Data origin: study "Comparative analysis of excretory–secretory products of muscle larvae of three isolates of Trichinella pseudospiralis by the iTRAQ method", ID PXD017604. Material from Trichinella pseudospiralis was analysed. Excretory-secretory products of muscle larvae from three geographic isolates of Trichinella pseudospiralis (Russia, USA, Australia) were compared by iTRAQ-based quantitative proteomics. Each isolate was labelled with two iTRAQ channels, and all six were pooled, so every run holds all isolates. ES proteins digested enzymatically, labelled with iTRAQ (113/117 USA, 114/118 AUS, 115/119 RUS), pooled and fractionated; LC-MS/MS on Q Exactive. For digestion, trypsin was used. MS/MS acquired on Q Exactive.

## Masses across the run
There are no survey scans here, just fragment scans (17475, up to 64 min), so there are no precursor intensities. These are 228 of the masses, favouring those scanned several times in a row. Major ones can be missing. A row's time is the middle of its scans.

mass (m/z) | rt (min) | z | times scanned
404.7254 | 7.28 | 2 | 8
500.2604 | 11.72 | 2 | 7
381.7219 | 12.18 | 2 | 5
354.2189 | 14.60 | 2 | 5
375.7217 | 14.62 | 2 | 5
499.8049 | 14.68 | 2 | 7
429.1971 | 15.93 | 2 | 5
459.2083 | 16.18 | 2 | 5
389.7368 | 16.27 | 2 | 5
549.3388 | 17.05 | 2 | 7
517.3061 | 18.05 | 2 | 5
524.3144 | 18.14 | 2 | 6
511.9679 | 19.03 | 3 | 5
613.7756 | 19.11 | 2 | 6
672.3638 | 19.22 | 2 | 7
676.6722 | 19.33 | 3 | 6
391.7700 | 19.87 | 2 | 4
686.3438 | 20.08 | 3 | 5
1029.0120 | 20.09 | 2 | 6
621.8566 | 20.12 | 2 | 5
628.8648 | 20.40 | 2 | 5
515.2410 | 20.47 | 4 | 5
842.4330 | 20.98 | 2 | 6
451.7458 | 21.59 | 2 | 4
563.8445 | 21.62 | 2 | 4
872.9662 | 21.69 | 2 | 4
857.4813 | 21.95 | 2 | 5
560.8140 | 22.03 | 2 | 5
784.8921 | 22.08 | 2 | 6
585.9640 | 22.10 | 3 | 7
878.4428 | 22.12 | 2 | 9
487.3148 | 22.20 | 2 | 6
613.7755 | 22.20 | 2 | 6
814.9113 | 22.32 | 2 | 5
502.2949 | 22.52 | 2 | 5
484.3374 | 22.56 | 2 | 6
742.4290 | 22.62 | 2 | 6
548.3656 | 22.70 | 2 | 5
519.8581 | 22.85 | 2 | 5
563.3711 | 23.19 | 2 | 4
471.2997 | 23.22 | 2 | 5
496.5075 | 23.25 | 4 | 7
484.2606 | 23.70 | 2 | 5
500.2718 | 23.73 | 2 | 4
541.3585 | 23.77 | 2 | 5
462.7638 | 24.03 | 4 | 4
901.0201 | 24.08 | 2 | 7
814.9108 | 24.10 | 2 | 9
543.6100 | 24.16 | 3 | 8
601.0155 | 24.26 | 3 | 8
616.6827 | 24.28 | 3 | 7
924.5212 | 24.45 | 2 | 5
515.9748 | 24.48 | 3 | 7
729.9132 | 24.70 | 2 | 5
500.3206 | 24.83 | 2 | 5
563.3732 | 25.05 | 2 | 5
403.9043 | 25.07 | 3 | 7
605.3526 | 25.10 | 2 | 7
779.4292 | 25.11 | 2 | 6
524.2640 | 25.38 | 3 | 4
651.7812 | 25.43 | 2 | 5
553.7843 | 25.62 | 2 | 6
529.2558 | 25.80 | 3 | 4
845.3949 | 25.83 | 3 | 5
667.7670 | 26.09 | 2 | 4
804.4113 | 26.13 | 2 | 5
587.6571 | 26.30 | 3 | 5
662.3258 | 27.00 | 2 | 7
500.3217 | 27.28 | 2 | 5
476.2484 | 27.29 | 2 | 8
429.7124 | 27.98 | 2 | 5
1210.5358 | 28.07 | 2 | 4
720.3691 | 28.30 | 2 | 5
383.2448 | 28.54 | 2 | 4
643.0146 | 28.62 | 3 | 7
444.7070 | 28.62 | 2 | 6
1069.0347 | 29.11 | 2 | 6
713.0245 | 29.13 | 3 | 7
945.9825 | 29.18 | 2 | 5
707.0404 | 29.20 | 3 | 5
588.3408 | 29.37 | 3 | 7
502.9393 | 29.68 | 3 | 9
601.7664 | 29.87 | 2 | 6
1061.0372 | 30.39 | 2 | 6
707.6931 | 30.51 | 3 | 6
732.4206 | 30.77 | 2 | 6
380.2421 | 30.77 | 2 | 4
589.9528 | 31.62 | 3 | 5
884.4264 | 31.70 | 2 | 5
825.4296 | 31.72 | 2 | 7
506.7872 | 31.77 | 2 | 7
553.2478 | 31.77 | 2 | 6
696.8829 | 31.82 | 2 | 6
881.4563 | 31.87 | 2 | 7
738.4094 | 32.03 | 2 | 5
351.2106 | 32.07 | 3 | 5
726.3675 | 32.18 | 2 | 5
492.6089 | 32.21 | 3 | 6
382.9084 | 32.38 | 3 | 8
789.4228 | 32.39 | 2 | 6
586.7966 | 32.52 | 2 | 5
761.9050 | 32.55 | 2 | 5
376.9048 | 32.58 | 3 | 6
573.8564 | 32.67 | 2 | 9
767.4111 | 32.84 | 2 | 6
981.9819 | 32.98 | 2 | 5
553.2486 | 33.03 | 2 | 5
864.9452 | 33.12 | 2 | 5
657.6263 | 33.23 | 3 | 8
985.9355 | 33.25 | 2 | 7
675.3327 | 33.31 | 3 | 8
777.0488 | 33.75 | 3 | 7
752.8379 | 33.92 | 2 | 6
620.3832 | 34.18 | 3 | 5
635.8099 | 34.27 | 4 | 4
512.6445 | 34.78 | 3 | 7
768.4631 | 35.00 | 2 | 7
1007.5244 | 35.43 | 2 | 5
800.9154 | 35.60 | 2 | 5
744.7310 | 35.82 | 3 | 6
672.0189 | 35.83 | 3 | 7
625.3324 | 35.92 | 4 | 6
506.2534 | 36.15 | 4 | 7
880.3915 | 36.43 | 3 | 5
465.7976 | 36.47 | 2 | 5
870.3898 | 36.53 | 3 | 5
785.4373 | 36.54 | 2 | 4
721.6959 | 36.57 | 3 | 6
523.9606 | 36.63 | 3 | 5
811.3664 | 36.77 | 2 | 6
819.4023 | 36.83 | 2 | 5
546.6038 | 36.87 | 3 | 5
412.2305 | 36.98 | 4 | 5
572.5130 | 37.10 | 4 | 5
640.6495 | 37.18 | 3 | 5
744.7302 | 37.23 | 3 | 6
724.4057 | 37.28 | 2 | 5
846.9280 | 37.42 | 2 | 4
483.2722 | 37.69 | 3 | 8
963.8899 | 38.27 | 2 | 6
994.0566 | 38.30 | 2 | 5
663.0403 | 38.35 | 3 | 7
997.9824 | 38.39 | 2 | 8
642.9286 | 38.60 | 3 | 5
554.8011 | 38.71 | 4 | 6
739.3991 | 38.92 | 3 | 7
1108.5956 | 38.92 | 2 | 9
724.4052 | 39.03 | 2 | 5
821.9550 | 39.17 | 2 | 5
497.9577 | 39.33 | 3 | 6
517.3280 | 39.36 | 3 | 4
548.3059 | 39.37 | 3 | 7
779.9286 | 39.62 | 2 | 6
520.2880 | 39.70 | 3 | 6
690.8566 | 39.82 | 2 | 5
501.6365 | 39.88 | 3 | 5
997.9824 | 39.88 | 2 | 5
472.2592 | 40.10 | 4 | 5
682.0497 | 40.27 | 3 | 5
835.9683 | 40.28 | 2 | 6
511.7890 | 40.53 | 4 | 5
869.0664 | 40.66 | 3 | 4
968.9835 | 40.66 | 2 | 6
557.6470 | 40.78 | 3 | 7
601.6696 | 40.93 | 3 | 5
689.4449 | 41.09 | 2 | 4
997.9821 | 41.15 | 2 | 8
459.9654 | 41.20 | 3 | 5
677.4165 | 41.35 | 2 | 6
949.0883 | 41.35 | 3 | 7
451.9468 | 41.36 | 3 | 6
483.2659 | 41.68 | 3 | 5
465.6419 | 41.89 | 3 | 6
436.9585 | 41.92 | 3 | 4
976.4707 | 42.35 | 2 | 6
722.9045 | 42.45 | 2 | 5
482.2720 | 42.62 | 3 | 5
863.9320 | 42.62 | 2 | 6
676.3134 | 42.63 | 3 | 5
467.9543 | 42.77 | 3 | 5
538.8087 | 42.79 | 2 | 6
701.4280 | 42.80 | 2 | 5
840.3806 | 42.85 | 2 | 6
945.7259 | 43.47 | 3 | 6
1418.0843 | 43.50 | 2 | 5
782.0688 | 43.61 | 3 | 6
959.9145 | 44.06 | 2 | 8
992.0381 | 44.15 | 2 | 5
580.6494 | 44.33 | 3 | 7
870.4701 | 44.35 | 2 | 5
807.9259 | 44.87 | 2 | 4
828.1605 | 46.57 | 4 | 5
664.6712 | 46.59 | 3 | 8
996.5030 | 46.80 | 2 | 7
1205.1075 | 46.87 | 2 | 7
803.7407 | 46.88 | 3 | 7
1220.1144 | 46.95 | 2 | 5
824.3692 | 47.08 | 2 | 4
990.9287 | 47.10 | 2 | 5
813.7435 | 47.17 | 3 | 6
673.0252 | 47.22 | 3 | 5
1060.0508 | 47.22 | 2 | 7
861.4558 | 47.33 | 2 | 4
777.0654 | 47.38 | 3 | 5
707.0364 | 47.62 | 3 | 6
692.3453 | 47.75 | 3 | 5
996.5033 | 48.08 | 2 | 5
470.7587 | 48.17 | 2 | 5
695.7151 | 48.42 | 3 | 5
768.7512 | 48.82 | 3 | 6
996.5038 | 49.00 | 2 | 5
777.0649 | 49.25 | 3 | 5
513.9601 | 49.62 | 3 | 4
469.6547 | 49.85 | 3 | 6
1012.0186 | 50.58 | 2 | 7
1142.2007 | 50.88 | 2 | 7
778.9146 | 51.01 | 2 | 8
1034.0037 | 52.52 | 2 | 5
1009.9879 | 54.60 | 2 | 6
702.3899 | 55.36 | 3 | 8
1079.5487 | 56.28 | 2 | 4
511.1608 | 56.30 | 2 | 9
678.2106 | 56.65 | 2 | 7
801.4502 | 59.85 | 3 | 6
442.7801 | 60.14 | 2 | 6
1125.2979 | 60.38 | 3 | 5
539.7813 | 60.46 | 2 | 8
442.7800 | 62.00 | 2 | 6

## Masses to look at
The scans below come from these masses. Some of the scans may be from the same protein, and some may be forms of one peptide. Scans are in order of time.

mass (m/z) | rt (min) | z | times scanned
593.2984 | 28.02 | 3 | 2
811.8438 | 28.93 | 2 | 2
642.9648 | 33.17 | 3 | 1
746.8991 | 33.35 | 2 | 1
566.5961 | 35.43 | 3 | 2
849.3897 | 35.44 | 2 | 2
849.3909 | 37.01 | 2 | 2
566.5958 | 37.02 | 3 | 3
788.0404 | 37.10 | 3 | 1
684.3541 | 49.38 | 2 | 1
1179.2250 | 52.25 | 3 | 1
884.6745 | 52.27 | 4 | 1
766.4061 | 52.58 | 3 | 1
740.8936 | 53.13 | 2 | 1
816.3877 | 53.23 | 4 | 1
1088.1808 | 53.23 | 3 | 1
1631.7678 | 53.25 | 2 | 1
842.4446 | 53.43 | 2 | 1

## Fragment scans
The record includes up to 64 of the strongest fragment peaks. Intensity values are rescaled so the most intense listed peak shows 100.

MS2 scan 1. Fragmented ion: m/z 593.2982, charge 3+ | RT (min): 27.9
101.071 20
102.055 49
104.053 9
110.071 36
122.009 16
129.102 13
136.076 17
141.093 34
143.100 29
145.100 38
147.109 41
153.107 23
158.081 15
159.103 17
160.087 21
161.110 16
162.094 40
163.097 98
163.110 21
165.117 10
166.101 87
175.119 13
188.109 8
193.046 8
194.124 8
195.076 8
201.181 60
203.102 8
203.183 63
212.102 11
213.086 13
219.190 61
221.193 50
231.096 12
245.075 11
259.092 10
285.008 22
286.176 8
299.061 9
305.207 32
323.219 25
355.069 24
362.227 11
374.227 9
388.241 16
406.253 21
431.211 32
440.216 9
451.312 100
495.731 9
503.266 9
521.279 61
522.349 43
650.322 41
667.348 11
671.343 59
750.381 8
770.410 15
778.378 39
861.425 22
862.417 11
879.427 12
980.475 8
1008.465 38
Interpretation: (itraq8)-TDEQTEVC(mmts)AK(itraq8)
Probability correct: 99%
Protein: Uncharacterized protein (T4A_4400, A0A0V1ENT4)
Matched peaks: y1 at 451.312 | y2 at 522.349 | y3 at 671.343 | y4 at 770.410 | b1 at 406.253 | b2 at 521.279 | b3 at 650.322 | b4 at 778.378 | b5 at 879.427 | b6 at 1008.465 | b2-18 at 503.266 | a4 at 750.381 | a6 at 980.475 | imm. Q at 101.071 | imm. E at 102.055 | intact tag at 305.207

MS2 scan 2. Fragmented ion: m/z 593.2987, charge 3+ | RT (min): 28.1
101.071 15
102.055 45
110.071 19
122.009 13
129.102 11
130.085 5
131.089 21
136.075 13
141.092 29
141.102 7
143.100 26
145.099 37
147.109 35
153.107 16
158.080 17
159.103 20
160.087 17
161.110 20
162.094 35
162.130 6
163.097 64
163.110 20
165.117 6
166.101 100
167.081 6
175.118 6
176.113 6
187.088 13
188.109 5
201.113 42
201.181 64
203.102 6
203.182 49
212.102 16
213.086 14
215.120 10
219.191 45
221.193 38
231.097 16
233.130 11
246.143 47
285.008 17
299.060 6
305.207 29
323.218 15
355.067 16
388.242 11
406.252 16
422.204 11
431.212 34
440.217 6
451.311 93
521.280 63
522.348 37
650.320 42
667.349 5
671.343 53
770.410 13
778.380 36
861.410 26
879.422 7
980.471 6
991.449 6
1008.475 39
The same precursor as scan 1 and at about the same time. The peaks in common include scan 1's b2, b3, b4, b5, y1, y2, y3 and y4.
Interpretation: (itraq8)-TDEQTEVC(mmts)AK(itraq8)
Probability correct: 99%
Protein: Uncharacterized protein (T4A_4400, A0A0V1ENT4)
Matched peaks: y1 at 451.311 | y2 at 522.348 | y3 at 671.343 | y4 at 770.410 | b1 at 406.252 | b2 at 521.280 | b3 at 650.320 | b4 at 778.380 | b5 at 879.422 | b5-18 at 861.410 | imm. Q at 101.071 | imm. E at 102.055 | intact tag at 305.207

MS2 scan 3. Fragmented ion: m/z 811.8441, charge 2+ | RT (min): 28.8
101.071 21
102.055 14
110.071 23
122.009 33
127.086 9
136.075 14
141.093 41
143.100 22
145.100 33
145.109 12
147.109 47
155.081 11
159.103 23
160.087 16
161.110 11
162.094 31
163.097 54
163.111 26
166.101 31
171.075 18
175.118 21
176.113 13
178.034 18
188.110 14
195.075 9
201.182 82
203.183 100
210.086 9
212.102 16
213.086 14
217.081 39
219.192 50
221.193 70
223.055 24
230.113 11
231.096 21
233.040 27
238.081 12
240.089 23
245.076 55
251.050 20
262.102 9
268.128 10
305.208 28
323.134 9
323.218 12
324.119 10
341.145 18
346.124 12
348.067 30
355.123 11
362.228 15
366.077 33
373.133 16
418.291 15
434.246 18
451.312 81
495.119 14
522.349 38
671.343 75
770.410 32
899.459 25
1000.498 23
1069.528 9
Relative to scan 1, the neutral mass is about 155.20 Da lighter. Recurring here: that scan's y1, y2, y3 and y4. Moved by the same mass: scan 1's b1 to 251.050 (b2 here), b2 to 366.077 (b3 here), b3 to 495.119 (b4 here).
Interpretation: C(mmts)TDEQTEVC(mmts)AK(itraq8)
Probability correct: 99%
Protein: Uncharacterized protein (T4A_4400, A0A0V1ENT4)
Matched peaks: y1 at 451.312 | y2 at 522.349 | y3 at 671.343 | y4 at 770.410 | y5 at 899.459 | y6 at 1000.498 | b2 at 251.050 | b3 at 366.077 | b4 at 495.119 | b2-18 at 233.040 | b3-18 at 348.067 | a1 at 122.009 | a2 at 223.055 | int(DEQ-18) at 355.123 | int(DEQ) at 373.133 | imm. Q at 101.071 | imm. E at 102.055 | intact tag at 305.208

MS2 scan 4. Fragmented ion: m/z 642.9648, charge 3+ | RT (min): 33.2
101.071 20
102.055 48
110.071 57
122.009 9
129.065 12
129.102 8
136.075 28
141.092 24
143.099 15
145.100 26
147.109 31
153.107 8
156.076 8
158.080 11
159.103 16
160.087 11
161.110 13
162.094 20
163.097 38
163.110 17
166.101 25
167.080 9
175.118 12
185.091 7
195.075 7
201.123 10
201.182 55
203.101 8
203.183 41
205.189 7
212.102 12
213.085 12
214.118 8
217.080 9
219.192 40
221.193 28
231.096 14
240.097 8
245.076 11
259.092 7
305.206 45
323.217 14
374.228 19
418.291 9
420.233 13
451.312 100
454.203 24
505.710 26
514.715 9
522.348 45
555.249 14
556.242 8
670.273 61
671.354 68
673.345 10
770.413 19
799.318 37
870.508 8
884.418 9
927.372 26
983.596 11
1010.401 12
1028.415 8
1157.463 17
Relative to scan 3, this peptide measures about 304.20 Da heavier. Shared peaks include that scan's y1, y2, y3 and y4. Shifted by that mass: scan 3's b2 to 555.249, b3 to 670.273, b4 to 799.318.
Interpretation: (itraq8)-C(mmts)TDEQTEVC(mmts)AK(itraq8)
Probability correct: 99%
Protein: Uncharacterized protein (T4A_4400, A0A0V1ENT4)
Matched peaks: y1 at 451.312 | y2 at 522.348 | y3 at 671.354 | y4 at 770.413 | b1 at 454.203 | b2 at 555.249 | b3 at 670.273 | b4 at 799.318 | b5 at 927.372 | b6 at 1028.415 | b7 at 1157.463 | b6-18 at 1010.401 | imm. Q at 101.071 | imm. E at 102.055 | intact tag at 305.206

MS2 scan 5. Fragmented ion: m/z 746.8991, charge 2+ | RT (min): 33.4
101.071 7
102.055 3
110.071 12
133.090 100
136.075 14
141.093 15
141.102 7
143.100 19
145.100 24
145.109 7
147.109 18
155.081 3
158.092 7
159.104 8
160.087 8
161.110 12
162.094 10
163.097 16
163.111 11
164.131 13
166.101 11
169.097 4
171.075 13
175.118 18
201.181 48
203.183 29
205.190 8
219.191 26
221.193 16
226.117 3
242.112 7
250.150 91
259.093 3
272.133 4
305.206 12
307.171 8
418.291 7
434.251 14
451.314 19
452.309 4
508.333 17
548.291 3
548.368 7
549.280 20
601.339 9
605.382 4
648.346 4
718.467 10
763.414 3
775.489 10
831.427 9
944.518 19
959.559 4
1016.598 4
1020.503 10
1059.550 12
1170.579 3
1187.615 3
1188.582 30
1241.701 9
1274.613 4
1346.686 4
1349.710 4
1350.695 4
Interpretation: (itraq8)-EDLTEQLANR
Probability correct: 90%
Protein: Uncharacterized protein (T4D_16471, A0A0V1FWF5)
Matched peaks: y1 at 175.118 | y5 at 601.339 | y7 at 831.427 | y8 at 944.518 | y9 at 1059.550 | b1 at 434.251 | b2 at 549.280 | b4 at 763.414 | b6 at 1020.503 | y1-17 at 158.092 | y2-17 at 272.133 | b8-17 at 1187.615 | imm. Q at 101.071 | imm. E at 102.055

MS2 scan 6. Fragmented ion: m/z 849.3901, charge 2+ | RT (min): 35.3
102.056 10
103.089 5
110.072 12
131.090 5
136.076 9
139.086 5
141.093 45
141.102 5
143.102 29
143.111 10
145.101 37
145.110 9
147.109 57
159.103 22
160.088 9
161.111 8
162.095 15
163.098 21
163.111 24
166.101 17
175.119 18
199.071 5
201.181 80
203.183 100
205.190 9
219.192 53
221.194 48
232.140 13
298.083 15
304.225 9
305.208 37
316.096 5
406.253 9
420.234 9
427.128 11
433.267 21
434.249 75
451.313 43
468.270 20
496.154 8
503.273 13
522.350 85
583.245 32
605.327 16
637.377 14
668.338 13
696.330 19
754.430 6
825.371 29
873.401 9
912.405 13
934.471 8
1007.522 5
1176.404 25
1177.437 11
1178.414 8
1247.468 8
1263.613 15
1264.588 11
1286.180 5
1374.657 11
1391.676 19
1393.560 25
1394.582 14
Interpretation: (itraq8)-EC(mmts)IESC(mmts)DAK(itraq8)
Probability correct: 99%
Protein: Uncharacterized protein (T4A_4400, A0A0V1ENT4)
Matched peaks: y1 at 451.313 | y2 at 522.350 | y3 at 637.377 | y5 at 873.401 | b1 at 434.249 | b2 at 583.245 | b3 at 696.330 | b4 at 825.371 | b5 at 912.405 | b8 at 1247.468 | a1 at 406.253 | a3 at 668.338 | imm. E at 102.056 | intact tag at 305.208

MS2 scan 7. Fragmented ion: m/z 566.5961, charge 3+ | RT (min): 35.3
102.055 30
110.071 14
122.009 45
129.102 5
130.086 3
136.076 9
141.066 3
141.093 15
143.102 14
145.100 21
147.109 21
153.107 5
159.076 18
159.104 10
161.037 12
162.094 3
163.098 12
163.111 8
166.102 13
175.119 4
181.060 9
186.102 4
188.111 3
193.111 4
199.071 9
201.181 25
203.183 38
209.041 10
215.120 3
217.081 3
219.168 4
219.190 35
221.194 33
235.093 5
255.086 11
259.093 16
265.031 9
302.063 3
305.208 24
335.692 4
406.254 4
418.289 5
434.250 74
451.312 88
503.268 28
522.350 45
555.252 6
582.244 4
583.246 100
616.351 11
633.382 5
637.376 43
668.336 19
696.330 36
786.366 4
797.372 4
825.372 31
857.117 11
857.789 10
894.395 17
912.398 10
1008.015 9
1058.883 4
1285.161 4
Same neutral mass as scan 6, at another charge and at about the same time. Recurring here: that scan's b1, b2, b3, b4, b5, y1, y2 and y3.
Interpretation: (itraq8)-EC(mmts)IESC(mmts)DAK(itraq8)
Probability correct: 99%
Protein: Uncharacterized protein (T4A_4400, A0A0V1ENT4)
Matched peaks: y1 at 451.312 | y2 at 522.350 | y3 at 637.376 | y4 at 786.366 | b1 at 434.250 | b2 at 583.246 | b3 at 696.330 | b4 at 825.372 | b5 at 912.398 | b5-18 at 894.395 | a1 at 406.254 | a2 at 555.252 | a3 at 668.336 | a4 at 797.372 | int(ES) at 217.081 | int(C(mmts)D) at 265.031 | imm. E at 102.055 | intact tag at 305.208

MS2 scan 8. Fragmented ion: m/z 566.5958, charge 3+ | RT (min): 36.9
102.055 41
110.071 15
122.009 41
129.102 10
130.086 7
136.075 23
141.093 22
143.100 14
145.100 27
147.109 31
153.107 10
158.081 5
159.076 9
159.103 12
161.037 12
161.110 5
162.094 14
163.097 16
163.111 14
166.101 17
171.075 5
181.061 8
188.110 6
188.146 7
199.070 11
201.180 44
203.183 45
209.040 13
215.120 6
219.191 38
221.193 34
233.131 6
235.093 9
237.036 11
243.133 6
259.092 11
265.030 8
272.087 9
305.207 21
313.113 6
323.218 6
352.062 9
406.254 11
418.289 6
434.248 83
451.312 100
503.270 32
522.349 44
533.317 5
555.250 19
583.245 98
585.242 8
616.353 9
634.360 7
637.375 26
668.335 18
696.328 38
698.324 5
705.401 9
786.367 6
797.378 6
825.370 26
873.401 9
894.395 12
The same neutral mass as scan 6, in a different charge state, but 2 min later. Recurring here: scan 6's b1, b2, b3, b4, y1, y2, y3 and y5.
Interpretation: (itraq8)-EC(mmts)IESC(mmts)DAK(itraq8)
Probability correct: 99%
Protein: Uncharacterized protein (T4A_4400, A0A0V1ENT4)
Matched peaks: y1 at 451.312 | y2 at 522.349 | y3 at 637.375 | y4 at 786.367 | y5 at 873.401 | b1 at 434.248 | b2 at 583.245 | b3 at 696.328 | b4 at 825.370 | b5-18 at 894.395 | a1 at 406.254 | a2 at 555.250 | a3 at 668.335 | a4 at 797.378 | int(SC(mmts)D) at 352.062 | imm. E at 102.055 | intact tag at 305.207

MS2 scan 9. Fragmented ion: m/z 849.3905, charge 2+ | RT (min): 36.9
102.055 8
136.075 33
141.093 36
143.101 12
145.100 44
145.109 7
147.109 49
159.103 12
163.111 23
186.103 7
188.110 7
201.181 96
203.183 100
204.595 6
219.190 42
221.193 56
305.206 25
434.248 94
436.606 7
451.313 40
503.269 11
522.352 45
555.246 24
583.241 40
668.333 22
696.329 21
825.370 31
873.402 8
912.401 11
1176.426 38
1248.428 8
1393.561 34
The same neutral mass as scan 7, in a different charge state, but 2 min later. Recurring here: that scan's b1, b2, b3, b4, b5, y1 and y2.
Interpretation: (itraq8)-EC(mmts)IESC(mmts)DAK(itraq8)
Probability correct: 99%
Protein: Uncharacterized protein (T4A_4400, A0A0V1ENT4)
Matched peaks: y1 at 451.313 | y2 at 522.352 | y5 at 873.402 | b1 at 434.248 | b2 at 583.241 | b3 at 696.329 | b4 at 825.370 | b5 at 912.401 | b7 at 1176.426 | a2 at 555.246 | a3 at 668.333 | imm. E at 102.055

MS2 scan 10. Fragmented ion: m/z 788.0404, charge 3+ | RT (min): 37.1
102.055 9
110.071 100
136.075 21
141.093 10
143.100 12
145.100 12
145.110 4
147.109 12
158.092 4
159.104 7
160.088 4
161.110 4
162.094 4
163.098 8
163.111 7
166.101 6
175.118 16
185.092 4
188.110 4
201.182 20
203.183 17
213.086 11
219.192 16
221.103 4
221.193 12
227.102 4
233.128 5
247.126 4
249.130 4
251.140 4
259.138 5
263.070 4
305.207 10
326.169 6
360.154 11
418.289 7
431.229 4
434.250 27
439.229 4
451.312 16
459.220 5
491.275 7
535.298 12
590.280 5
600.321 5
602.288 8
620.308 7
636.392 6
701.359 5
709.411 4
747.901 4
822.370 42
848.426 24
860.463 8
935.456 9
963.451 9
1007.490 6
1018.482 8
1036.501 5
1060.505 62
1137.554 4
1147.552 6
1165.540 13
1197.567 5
Interpretation: (itraq8)-EGESDITEHPDFVYYTR
Probability correct: 99%
Protein: Uncharacterized protein (T4A_4400, A0A0V1ENT4)
Matched peaks: y1 at 175.118 | y3 at 439.229 | y4 at 602.288 | y5 at 701.359 | y6 at 848.426 | y7 at 963.451 | y8 at 1060.505 | y9 at 1197.567 | b1 at 434.250 | b2 at 491.275 | b3 at 620.308 | b5 at 822.370 | b6 at 935.456 | b7 at 1036.501 | b8 at 1165.540 | y1-17 at 158.092 | y2-17 at 259.138 | y9-18^2+ at 590.280 | b7-18 at 1018.482 | b8-18 at 1147.552 | a8 at 1137.554 | int(PD-28) at 185.092 | int(PD) at 213.086 | int(PDF) at 360.154 | int(PDFV) at 459.220 | imm. E at 102.055 | imm. H at 110.071 | imm. Y at 136.075

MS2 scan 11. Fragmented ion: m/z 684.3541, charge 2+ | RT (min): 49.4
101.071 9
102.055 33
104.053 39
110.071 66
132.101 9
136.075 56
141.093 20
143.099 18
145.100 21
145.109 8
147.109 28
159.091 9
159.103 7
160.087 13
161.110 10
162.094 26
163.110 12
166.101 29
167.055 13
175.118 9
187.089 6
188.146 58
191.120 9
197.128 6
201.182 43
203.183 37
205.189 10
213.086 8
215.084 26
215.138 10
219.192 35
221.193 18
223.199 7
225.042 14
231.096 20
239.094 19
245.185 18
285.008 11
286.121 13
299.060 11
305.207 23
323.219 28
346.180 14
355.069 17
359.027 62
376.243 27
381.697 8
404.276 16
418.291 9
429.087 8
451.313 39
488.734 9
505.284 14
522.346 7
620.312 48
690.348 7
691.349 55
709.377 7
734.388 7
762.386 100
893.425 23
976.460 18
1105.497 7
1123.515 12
Interpretation: (itraq8)-AEDAAMTELL
Probability correct: 99%
Protein: Uncharacterized protein (T4A_4400, A0A0V1ENT4)
Matched peaks: y1 at 132.101 | y2 at 245.185 | b1 at 376.243 | b2 at 505.284 | b3 at 620.312 | b4 at 691.349 | b5 at 762.386 | b6 at 893.425 | b8 at 1123.515 | b7-18 at 976.460 | b8-18 at 1105.497 | a5 at 734.388 | imm. E at 102.055 | imm. M at 104.053 | intact tag at 305.207

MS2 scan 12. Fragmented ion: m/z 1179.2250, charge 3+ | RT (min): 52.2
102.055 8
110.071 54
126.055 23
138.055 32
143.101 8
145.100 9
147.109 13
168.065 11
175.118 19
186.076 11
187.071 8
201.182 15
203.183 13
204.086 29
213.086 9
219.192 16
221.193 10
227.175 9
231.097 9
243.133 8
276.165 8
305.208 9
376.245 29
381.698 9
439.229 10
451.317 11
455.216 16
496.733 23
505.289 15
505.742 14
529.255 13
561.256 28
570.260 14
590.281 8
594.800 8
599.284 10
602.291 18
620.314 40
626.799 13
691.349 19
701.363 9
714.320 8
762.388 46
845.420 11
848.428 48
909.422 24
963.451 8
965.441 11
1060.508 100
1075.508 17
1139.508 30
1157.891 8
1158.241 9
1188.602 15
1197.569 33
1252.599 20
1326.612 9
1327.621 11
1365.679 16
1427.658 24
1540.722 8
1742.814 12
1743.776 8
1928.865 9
Compared with scan 10, the neutral mass is about 1173.55 Da heavier. Shared peaks include scan 10's y1, y3, y4, y5, y6, y7, y8 and y9.
Interpretation: (itraq8)-AEDAAM(ox)TELLLEGESDITEHPDFVYYTR
Probability correct: 99%
Protein: Uncharacterized protein (T4A_4400, A0A0V1ENT4)
Matched peaks: y1 at 175.118 | y2 at 276.165 | y3 at 439.229 | y4 at 602.291 | y5 at 701.363 | y6 at 848.428 | y7 at 963.451 | y8 at 1060.508 | y9 at 1197.569 | y9^2+ at 599.284 | y10 at 1326.612 | y11 at 1427.658 | y11^2+ at 714.320 | y12 at 1540.722 | y14 at 1742.814 | y16 at 1928.865 | b1 at 376.245 | b2 at 505.289 | b3 at 620.314 | b4 at 691.349 | b5 at 762.388 | b6 at 909.422 | b8 at 1139.508 | b9 at 1252.599 | b10 at 1365.679 | y9-18^2+ at 590.281 | b9-64 at 1188.602 | precursor-64^3+ at 1157.891 | int(DA) at 187.071 | int(PD) at 213.086 | int(LL) at 227.175 | int(TE) at 231.097 | int(EL) at 243.133 | imm. E at 102.055 | imm. H at 110.071 | y10 isotope at 1327.621

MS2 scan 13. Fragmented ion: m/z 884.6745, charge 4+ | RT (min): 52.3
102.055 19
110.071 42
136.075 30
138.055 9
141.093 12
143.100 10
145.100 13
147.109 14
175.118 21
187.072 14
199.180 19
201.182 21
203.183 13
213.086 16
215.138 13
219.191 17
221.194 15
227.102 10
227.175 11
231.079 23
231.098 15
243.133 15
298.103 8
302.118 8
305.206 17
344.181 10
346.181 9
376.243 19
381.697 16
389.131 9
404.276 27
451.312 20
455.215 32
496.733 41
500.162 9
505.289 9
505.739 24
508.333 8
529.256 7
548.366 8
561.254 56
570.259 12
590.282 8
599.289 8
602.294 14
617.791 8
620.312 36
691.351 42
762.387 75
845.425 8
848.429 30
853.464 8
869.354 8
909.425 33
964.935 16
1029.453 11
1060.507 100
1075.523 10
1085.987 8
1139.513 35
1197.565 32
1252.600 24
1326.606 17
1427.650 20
Same neutral mass as scan 12, at another charge and at about the same time. Shared peaks include that scan's y1, y4, y6, y8, y9, y9^2+, y10 and y11.
Interpretation: (itraq8)-AEDAAM(ox)TELLLEGESDITEHPDFVYYTR
Probability correct: 99%
Protein: Uncharacterized protein (T4A_4400, A0A0V1ENT4)
Matched peaks: y1 at 175.118 | y4 at 602.294 | y6 at 848.429 | y8 at 1060.507 | y9 at 1197.565 | y9^2+ at 599.289 | y10 at 1326.606 | y11 at 1427.650 | y16^2+ at 964.935 | y17^2+ at 1029.453 | y18^2+ at 1085.987 | b1 at 376.243 | b2 at 505.289 | b3 at 620.312 | b4 at 691.351 | b5 at 762.387 | b6 at 909.425 | b8 at 1139.513 | b9 at 1252.600 | y9-18^2+ at 590.282 | b6-64 at 845.425 | b8-64 at 1075.523 | int(DA) at 187.072 | int(LL-28) at 199.180 | int(PD) at 213.086 | int(IT) at 215.138 | int(LL) at 227.175 | int(TE) at 231.098 | int(EL) at 243.133 | int(TEL) at 344.181 | int(GESD) at 389.131 | imm. E at 102.055 | imm. H at 110.071 | imm. Y at 136.075

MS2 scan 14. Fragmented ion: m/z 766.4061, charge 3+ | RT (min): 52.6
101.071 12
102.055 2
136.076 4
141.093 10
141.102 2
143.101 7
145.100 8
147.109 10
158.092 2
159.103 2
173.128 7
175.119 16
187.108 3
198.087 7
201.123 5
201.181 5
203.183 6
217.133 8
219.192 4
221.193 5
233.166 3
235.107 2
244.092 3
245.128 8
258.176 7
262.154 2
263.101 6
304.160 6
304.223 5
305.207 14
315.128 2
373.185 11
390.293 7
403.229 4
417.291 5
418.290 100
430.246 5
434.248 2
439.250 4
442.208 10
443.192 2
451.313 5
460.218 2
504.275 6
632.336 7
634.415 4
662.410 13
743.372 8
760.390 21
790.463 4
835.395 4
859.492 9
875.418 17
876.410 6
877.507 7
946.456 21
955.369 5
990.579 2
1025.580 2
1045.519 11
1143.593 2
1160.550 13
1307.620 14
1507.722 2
Interpretation: (itraq8)-LPFQSIFDVADQQTVER
Probability correct: 99%
Protein: Uncharacterized protein (T4A_4400, A0A0V1ENT4)
Matched peaks: y1 at 175.119 | y2 at 304.160 | y3 at 403.229 | y4 at 504.275 | y5 at 632.336 | y6 at 760.390 | y7 at 875.418 | y8 at 946.456 | y9 at 1045.519 | y10 at 1160.550 | y11 at 1307.620 | y13 at 1507.722 | b1 at 418.290 | b3 at 662.410 | b4 at 790.463 | b5 at 877.507 | b6 at 990.579 | y1-17 at 158.092 | y6-17 at 743.372 | b5-18 at 859.492 | a1 at 390.293 | a3 at 634.415 | int(SI-28) at 173.128 | int(SI) at 201.123 | int(PF-28) at 217.133 | int(FD-28) at 235.107 | int(DQ) at 244.092 | int(PF) at 245.128 | int(FD) at 263.101 | int(ADQ) at 315.128 | int(PFQ) at 373.185 | int(PFQS) at 460.218 | imm. Q at 101.071 | imm. E at 102.055

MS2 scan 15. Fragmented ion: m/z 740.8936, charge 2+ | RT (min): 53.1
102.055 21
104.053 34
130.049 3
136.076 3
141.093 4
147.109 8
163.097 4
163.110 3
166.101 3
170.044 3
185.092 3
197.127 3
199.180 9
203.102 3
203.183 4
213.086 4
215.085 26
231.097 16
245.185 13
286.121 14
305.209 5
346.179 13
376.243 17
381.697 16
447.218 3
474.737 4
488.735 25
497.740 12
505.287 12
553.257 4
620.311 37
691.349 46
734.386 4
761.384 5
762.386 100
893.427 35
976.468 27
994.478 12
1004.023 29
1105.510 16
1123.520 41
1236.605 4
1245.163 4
Compared with scan 11, this peptide measures about 113.08 Da heavier. The peaks in common include that scan's b1, b2, b3, b4, b5, b6, b8 and y2.
Interpretation: (itraq8)-AEDAAMTELLL
Probability correct: 99%
Protein: Uncharacterized protein (T4A_4400, A0A0V1ENT4)
Matched peaks: y2 at 245.185 | b1 at 376.243 | b2 at 505.287 | b3 at 620.311 | b4 at 691.349 | b5 at 762.386 | b6 at 893.427 | b7 at 994.478 | b8 at 1123.520 | b9 at 1236.605 | b7-18 at 976.468 | b8-18 at 1105.510 | int(TE-28) at 203.102 | int(TE-18) at 213.086 | int(TE) at 231.097 | imm. E at 102.055 | imm. M at 104.053 | intact tag at 305.209

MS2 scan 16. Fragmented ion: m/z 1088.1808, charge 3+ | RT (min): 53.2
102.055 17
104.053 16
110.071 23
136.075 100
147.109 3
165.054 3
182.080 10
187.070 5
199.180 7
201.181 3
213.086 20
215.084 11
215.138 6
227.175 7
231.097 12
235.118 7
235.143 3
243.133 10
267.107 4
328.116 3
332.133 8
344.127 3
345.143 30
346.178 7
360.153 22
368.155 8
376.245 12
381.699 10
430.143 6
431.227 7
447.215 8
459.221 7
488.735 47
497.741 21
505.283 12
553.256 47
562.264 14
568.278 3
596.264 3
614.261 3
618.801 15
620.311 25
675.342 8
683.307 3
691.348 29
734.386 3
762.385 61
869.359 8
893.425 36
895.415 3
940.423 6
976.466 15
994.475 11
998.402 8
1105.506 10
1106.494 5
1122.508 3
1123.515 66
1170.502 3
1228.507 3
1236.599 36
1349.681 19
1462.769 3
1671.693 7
Compared with scan 15, the neutral mass is about 1781.75 Da heavier. Recurring here: that scan's b2, b3, b4, b5, b6, b7, b8 and b9.
Interpretation: (itraq8)-AEDAAMTELLLEGESDITEHPDFVYY
Probability correct: 99%
Protein: Uncharacterized protein (T4A_4400, A0A0V1ENT4)
Matched peaks: y1 at 182.080 | y2 at 345.143 | y7 at 940.423 | y9 at 1170.502 | y14 at 1671.693 | b1 at 376.245 | b2 at 505.283 | b3 at 620.311 | b4 at 691.348 | b5 at 762.385 | b6 at 893.425 | b7 at 994.475 | b8 at 1123.515 | b9 at 1236.599 | b10 at 1349.681 | b11 at 1462.769 | b7-18 at 976.466 | b8-18 at 1105.506 | int(DA) at 187.070 | int(LL-28) at 199.180 | int(PD) at 213.086 | int(IT) at 215.138 | int(LL) at 227.175 | int(TE) at 231.097 | int(HP) at 235.118 | int(EL) at 243.133 | int(EH) at 267.107 | int(PDF) at 360.153 | int(TEH) at 368.155 | int(PDFV) at 459.221 | imm. E at 102.055 | imm. M at 104.053 | imm. H at 110.071 | imm. Y at 136.075

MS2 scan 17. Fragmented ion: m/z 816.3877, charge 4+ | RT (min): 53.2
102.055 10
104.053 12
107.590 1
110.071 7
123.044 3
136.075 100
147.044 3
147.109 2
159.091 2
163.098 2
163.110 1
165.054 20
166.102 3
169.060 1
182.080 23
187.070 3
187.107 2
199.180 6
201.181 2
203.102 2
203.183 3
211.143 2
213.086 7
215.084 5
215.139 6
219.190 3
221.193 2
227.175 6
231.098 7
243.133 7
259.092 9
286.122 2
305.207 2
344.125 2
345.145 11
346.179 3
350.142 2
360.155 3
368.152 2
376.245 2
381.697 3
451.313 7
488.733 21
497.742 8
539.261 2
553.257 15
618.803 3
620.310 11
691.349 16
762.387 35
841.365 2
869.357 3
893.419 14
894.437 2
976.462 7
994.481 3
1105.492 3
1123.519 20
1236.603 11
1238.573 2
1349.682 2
The same neutral mass as scan 16, in a different charge state and at about the same time. Shared peaks include that scan's b5, b6, b7, b8, b9, b10, y1 and y2.
Interpretation: (itraq8)-AEDAAMTELLLEGESDITEHPDFVYY
Probability correct: 90%
Protein: Uncharacterized protein (T4A_4400, A0A0V1ENT4)
Matched peaks: y1 at 182.080 | y2 at 345.145 | b1 at 376.245 | b3 at 620.310 | b4 at 691.349 | b5 at 762.387 | b6 at 893.419 | b7 at 994.481 | b8 at 1123.519 | b9 at 1236.603 | b10 at 1349.682 | b7-18 at 976.462 | b8-18 at 1105.492 | int(DA) at 187.070 | int(LL-28) at 199.180 | int(TE-28) at 203.102 | int(PD) at 213.086 | int(IT) at 215.139 | int(LL) at 227.175 | int(TE) at 231.098 | int(EL) at 243.133 | int(HPD) at 350.142 | int(PDF) at 360.155 | int(TEH) at 368.152 | imm. E at 102.055 | imm. M at 104.053 | imm. H at 110.071 | imm. Y at 136.075

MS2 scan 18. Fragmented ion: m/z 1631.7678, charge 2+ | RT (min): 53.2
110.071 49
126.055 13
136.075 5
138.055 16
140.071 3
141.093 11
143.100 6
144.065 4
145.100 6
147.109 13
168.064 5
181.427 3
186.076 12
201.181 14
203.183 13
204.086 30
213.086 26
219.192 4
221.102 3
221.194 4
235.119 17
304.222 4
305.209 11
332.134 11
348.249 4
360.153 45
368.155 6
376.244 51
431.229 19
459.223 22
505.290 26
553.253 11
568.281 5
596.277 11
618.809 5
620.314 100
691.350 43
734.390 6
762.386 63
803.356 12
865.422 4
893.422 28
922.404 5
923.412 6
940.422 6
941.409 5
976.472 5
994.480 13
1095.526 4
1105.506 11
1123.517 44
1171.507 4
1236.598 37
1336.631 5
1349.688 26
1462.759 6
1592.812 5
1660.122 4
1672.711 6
Same neutral mass as scan 16, in a different charge state and at about the same time. Recurring here: scan 16's b5, b6, b7, b8, b9, b10, b11 and y7.
Interpretation: (itraq8)-AEDAAMTELLLEGESDITEHPDFVYY
Probability correct: 99%
Protein: Uncharacterized protein (T4A_4400, A0A0V1ENT4)
Matched peaks: y6 at 803.356 | y7 at 940.422 | b1 at 376.244 | b2 at 505.290 | b3 at 620.314 | b4 at 691.350 | b5 at 762.386 | b6 at 893.422 | b7 at 994.480 | b8 at 1123.517 | b9 at 1236.598 | b10 at 1349.688 | b11 at 1462.759 | b22^2+ at 1336.631 | y7-18 at 922.404 | b7-18 at 976.472 | b8-18 at 1105.506 | a1 at 348.249 | a5 at 734.390 | a8 at 1095.526 | int(PD) at 213.086 | int(HP) at 235.119 | int(PDF) at 360.153 | int(TEH) at 368.155 | int(PDFV) at 459.223 | imm. H at 110.071 | imm. Y at 136.075 | intact tag at 305.209 | y7-18 isotope at 923.412

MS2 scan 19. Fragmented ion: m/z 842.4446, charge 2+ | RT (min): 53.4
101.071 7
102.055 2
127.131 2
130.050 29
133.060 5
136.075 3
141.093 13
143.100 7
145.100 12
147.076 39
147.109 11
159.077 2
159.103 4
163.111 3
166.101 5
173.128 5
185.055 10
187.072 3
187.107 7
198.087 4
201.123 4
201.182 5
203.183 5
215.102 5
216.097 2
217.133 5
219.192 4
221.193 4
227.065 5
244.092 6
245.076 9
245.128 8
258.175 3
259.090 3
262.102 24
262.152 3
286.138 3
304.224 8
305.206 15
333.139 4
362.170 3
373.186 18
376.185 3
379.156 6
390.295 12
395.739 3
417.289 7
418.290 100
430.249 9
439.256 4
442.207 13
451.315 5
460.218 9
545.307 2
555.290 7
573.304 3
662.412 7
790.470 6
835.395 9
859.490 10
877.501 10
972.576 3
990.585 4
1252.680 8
Compared with scan 14, the neutral mass is about 613.32 Da lighter. The peaks in common include scan 14's b1, b3, b4, b5 and b6. Moved by the same mass: scan 14's y7 to 262.102 (y2 here), y8 to 333.139 (y3 here).
Interpretation: (itraq8)-LPFQSIFDVADQ
Probability correct: 99%
Protein: Uncharacterized protein (T4A_4400, A0A0V1ENT4)
Matched peaks: y1 at 147.076 | y2 at 262.102 | y3 at 333.139 | b1 at 418.290 | b3 at 662.412 | b4 at 790.470 | b5 at 877.501 | b6 at 990.585 | b8 at 1252.680 | y1-17 at 130.050 | y2-18 at 244.092 | y2-17 at 245.076 | b5-18 at 859.490 | b6-18 at 972.576 | a1 at 390.295 | int(AD-28) at 159.077 | int(SI-28) at 173.128 | int(AD) at 187.072 | int(DV-28) at 187.107 | int(QS-18) at 198.087 | int(SI) at 201.123 | int(DV) at 215.102 | int(QS) at 216.097 | int(PF-28) at 217.133 | int(PF) at 245.128 | int(DVA) at 286.138 | int(FDV) at 362.170 | int(PFQ) at 373.186 | int(IFD) at 376.185 | int(PFQS) at 460.218 | imm. Q at 101.071

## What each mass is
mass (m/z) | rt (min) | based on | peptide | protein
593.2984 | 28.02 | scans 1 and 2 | (itraq8)-TDEQTEVC(mmts)AK(itraq8) | Uncharacterized protein (A0A0V1ENT4)
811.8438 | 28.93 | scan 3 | C(mmts)TDEQTEVC(mmts)AK(itraq8) | Uncharacterized protein (A0A0V1ENT4)
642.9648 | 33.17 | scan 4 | (itraq8)-C(mmts)TDEQTEVC(mmts)AK(itraq8) | Uncharacterized protein (A0A0V1ENT4)
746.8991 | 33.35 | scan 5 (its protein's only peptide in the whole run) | (itraq8)-EDLTEQLANR | Uncharacterized protein (A0A0V1FWF5) (rests on one peptide)
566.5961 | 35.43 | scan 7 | (itraq8)-EC(mmts)IESC(mmts)DAK(itraq8) | Uncharacterized protein (A0A0V1ENT4)
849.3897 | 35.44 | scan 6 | (itraq8)-EC(mmts)IESC(mmts)DAK(itraq8) | Uncharacterized protein (A0A0V1ENT4)
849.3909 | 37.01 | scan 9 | (itraq8)-EC(mmts)IESC(mmts)DAK(itraq8) | Uncharacterized protein (A0A0V1ENT4)
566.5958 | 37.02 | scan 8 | (itraq8)-EC(mmts)IESC(mmts)DAK(itraq8) | Uncharacterized protein (A0A0V1ENT4)
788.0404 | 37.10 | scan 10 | (itraq8)-EGESDITEHPDFVYYTR | Uncharacterized protein (A0A0V1ENT4)
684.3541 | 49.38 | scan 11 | (itraq8)-AEDAAMTELL | Uncharacterized protein (A0A0V1ENT4)
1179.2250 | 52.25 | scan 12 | (itraq8)-AEDAAM(ox)TELLLEGESDITEHPDFVYYTR | Uncharacterized protein (A0A0V1ENT4)
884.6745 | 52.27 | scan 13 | (itraq8)-AEDAAM(ox)TELLLEGESDITEHPDFVYYTR | Uncharacterized protein (A0A0V1ENT4)
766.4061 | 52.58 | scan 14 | (itraq8)-LPFQSIFDVADQQTVER | Uncharacterized protein (A0A0V1ENT4)
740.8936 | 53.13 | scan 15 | (itraq8)-AEDAAMTELLL | Uncharacterized protein (A0A0V1ENT4)
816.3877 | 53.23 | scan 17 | (itraq8)-AEDAAMTELLLEGESDITEHPDFVYY | Uncharacterized protein (A0A0V1ENT4)
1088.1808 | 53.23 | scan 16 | (itraq8)-AEDAAMTELLLEGESDITEHPDFVYY | Uncharacterized protein (A0A0V1ENT4)
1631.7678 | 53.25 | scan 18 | (itraq8)-AEDAAMTELLLEGESDITEHPDFVYY | Uncharacterized protein (A0A0V1ENT4)
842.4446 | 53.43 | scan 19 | (itraq8)-LPFQSIFDVADQ | Uncharacterized protein (A0A0V1ENT4)

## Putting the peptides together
- Scans 1, 2, 3, 4, 6, 7, 8, 9, 10, 11, 12, 13, 14, 15, 16, 17, 18 and 19: 10 peptides of Uncharacterized protein (T4A_4400, A0A0V1ENT4). These scans cover residues 61-71, 76-103, 132-143, 185-193 and 310-326 of its 484 residues.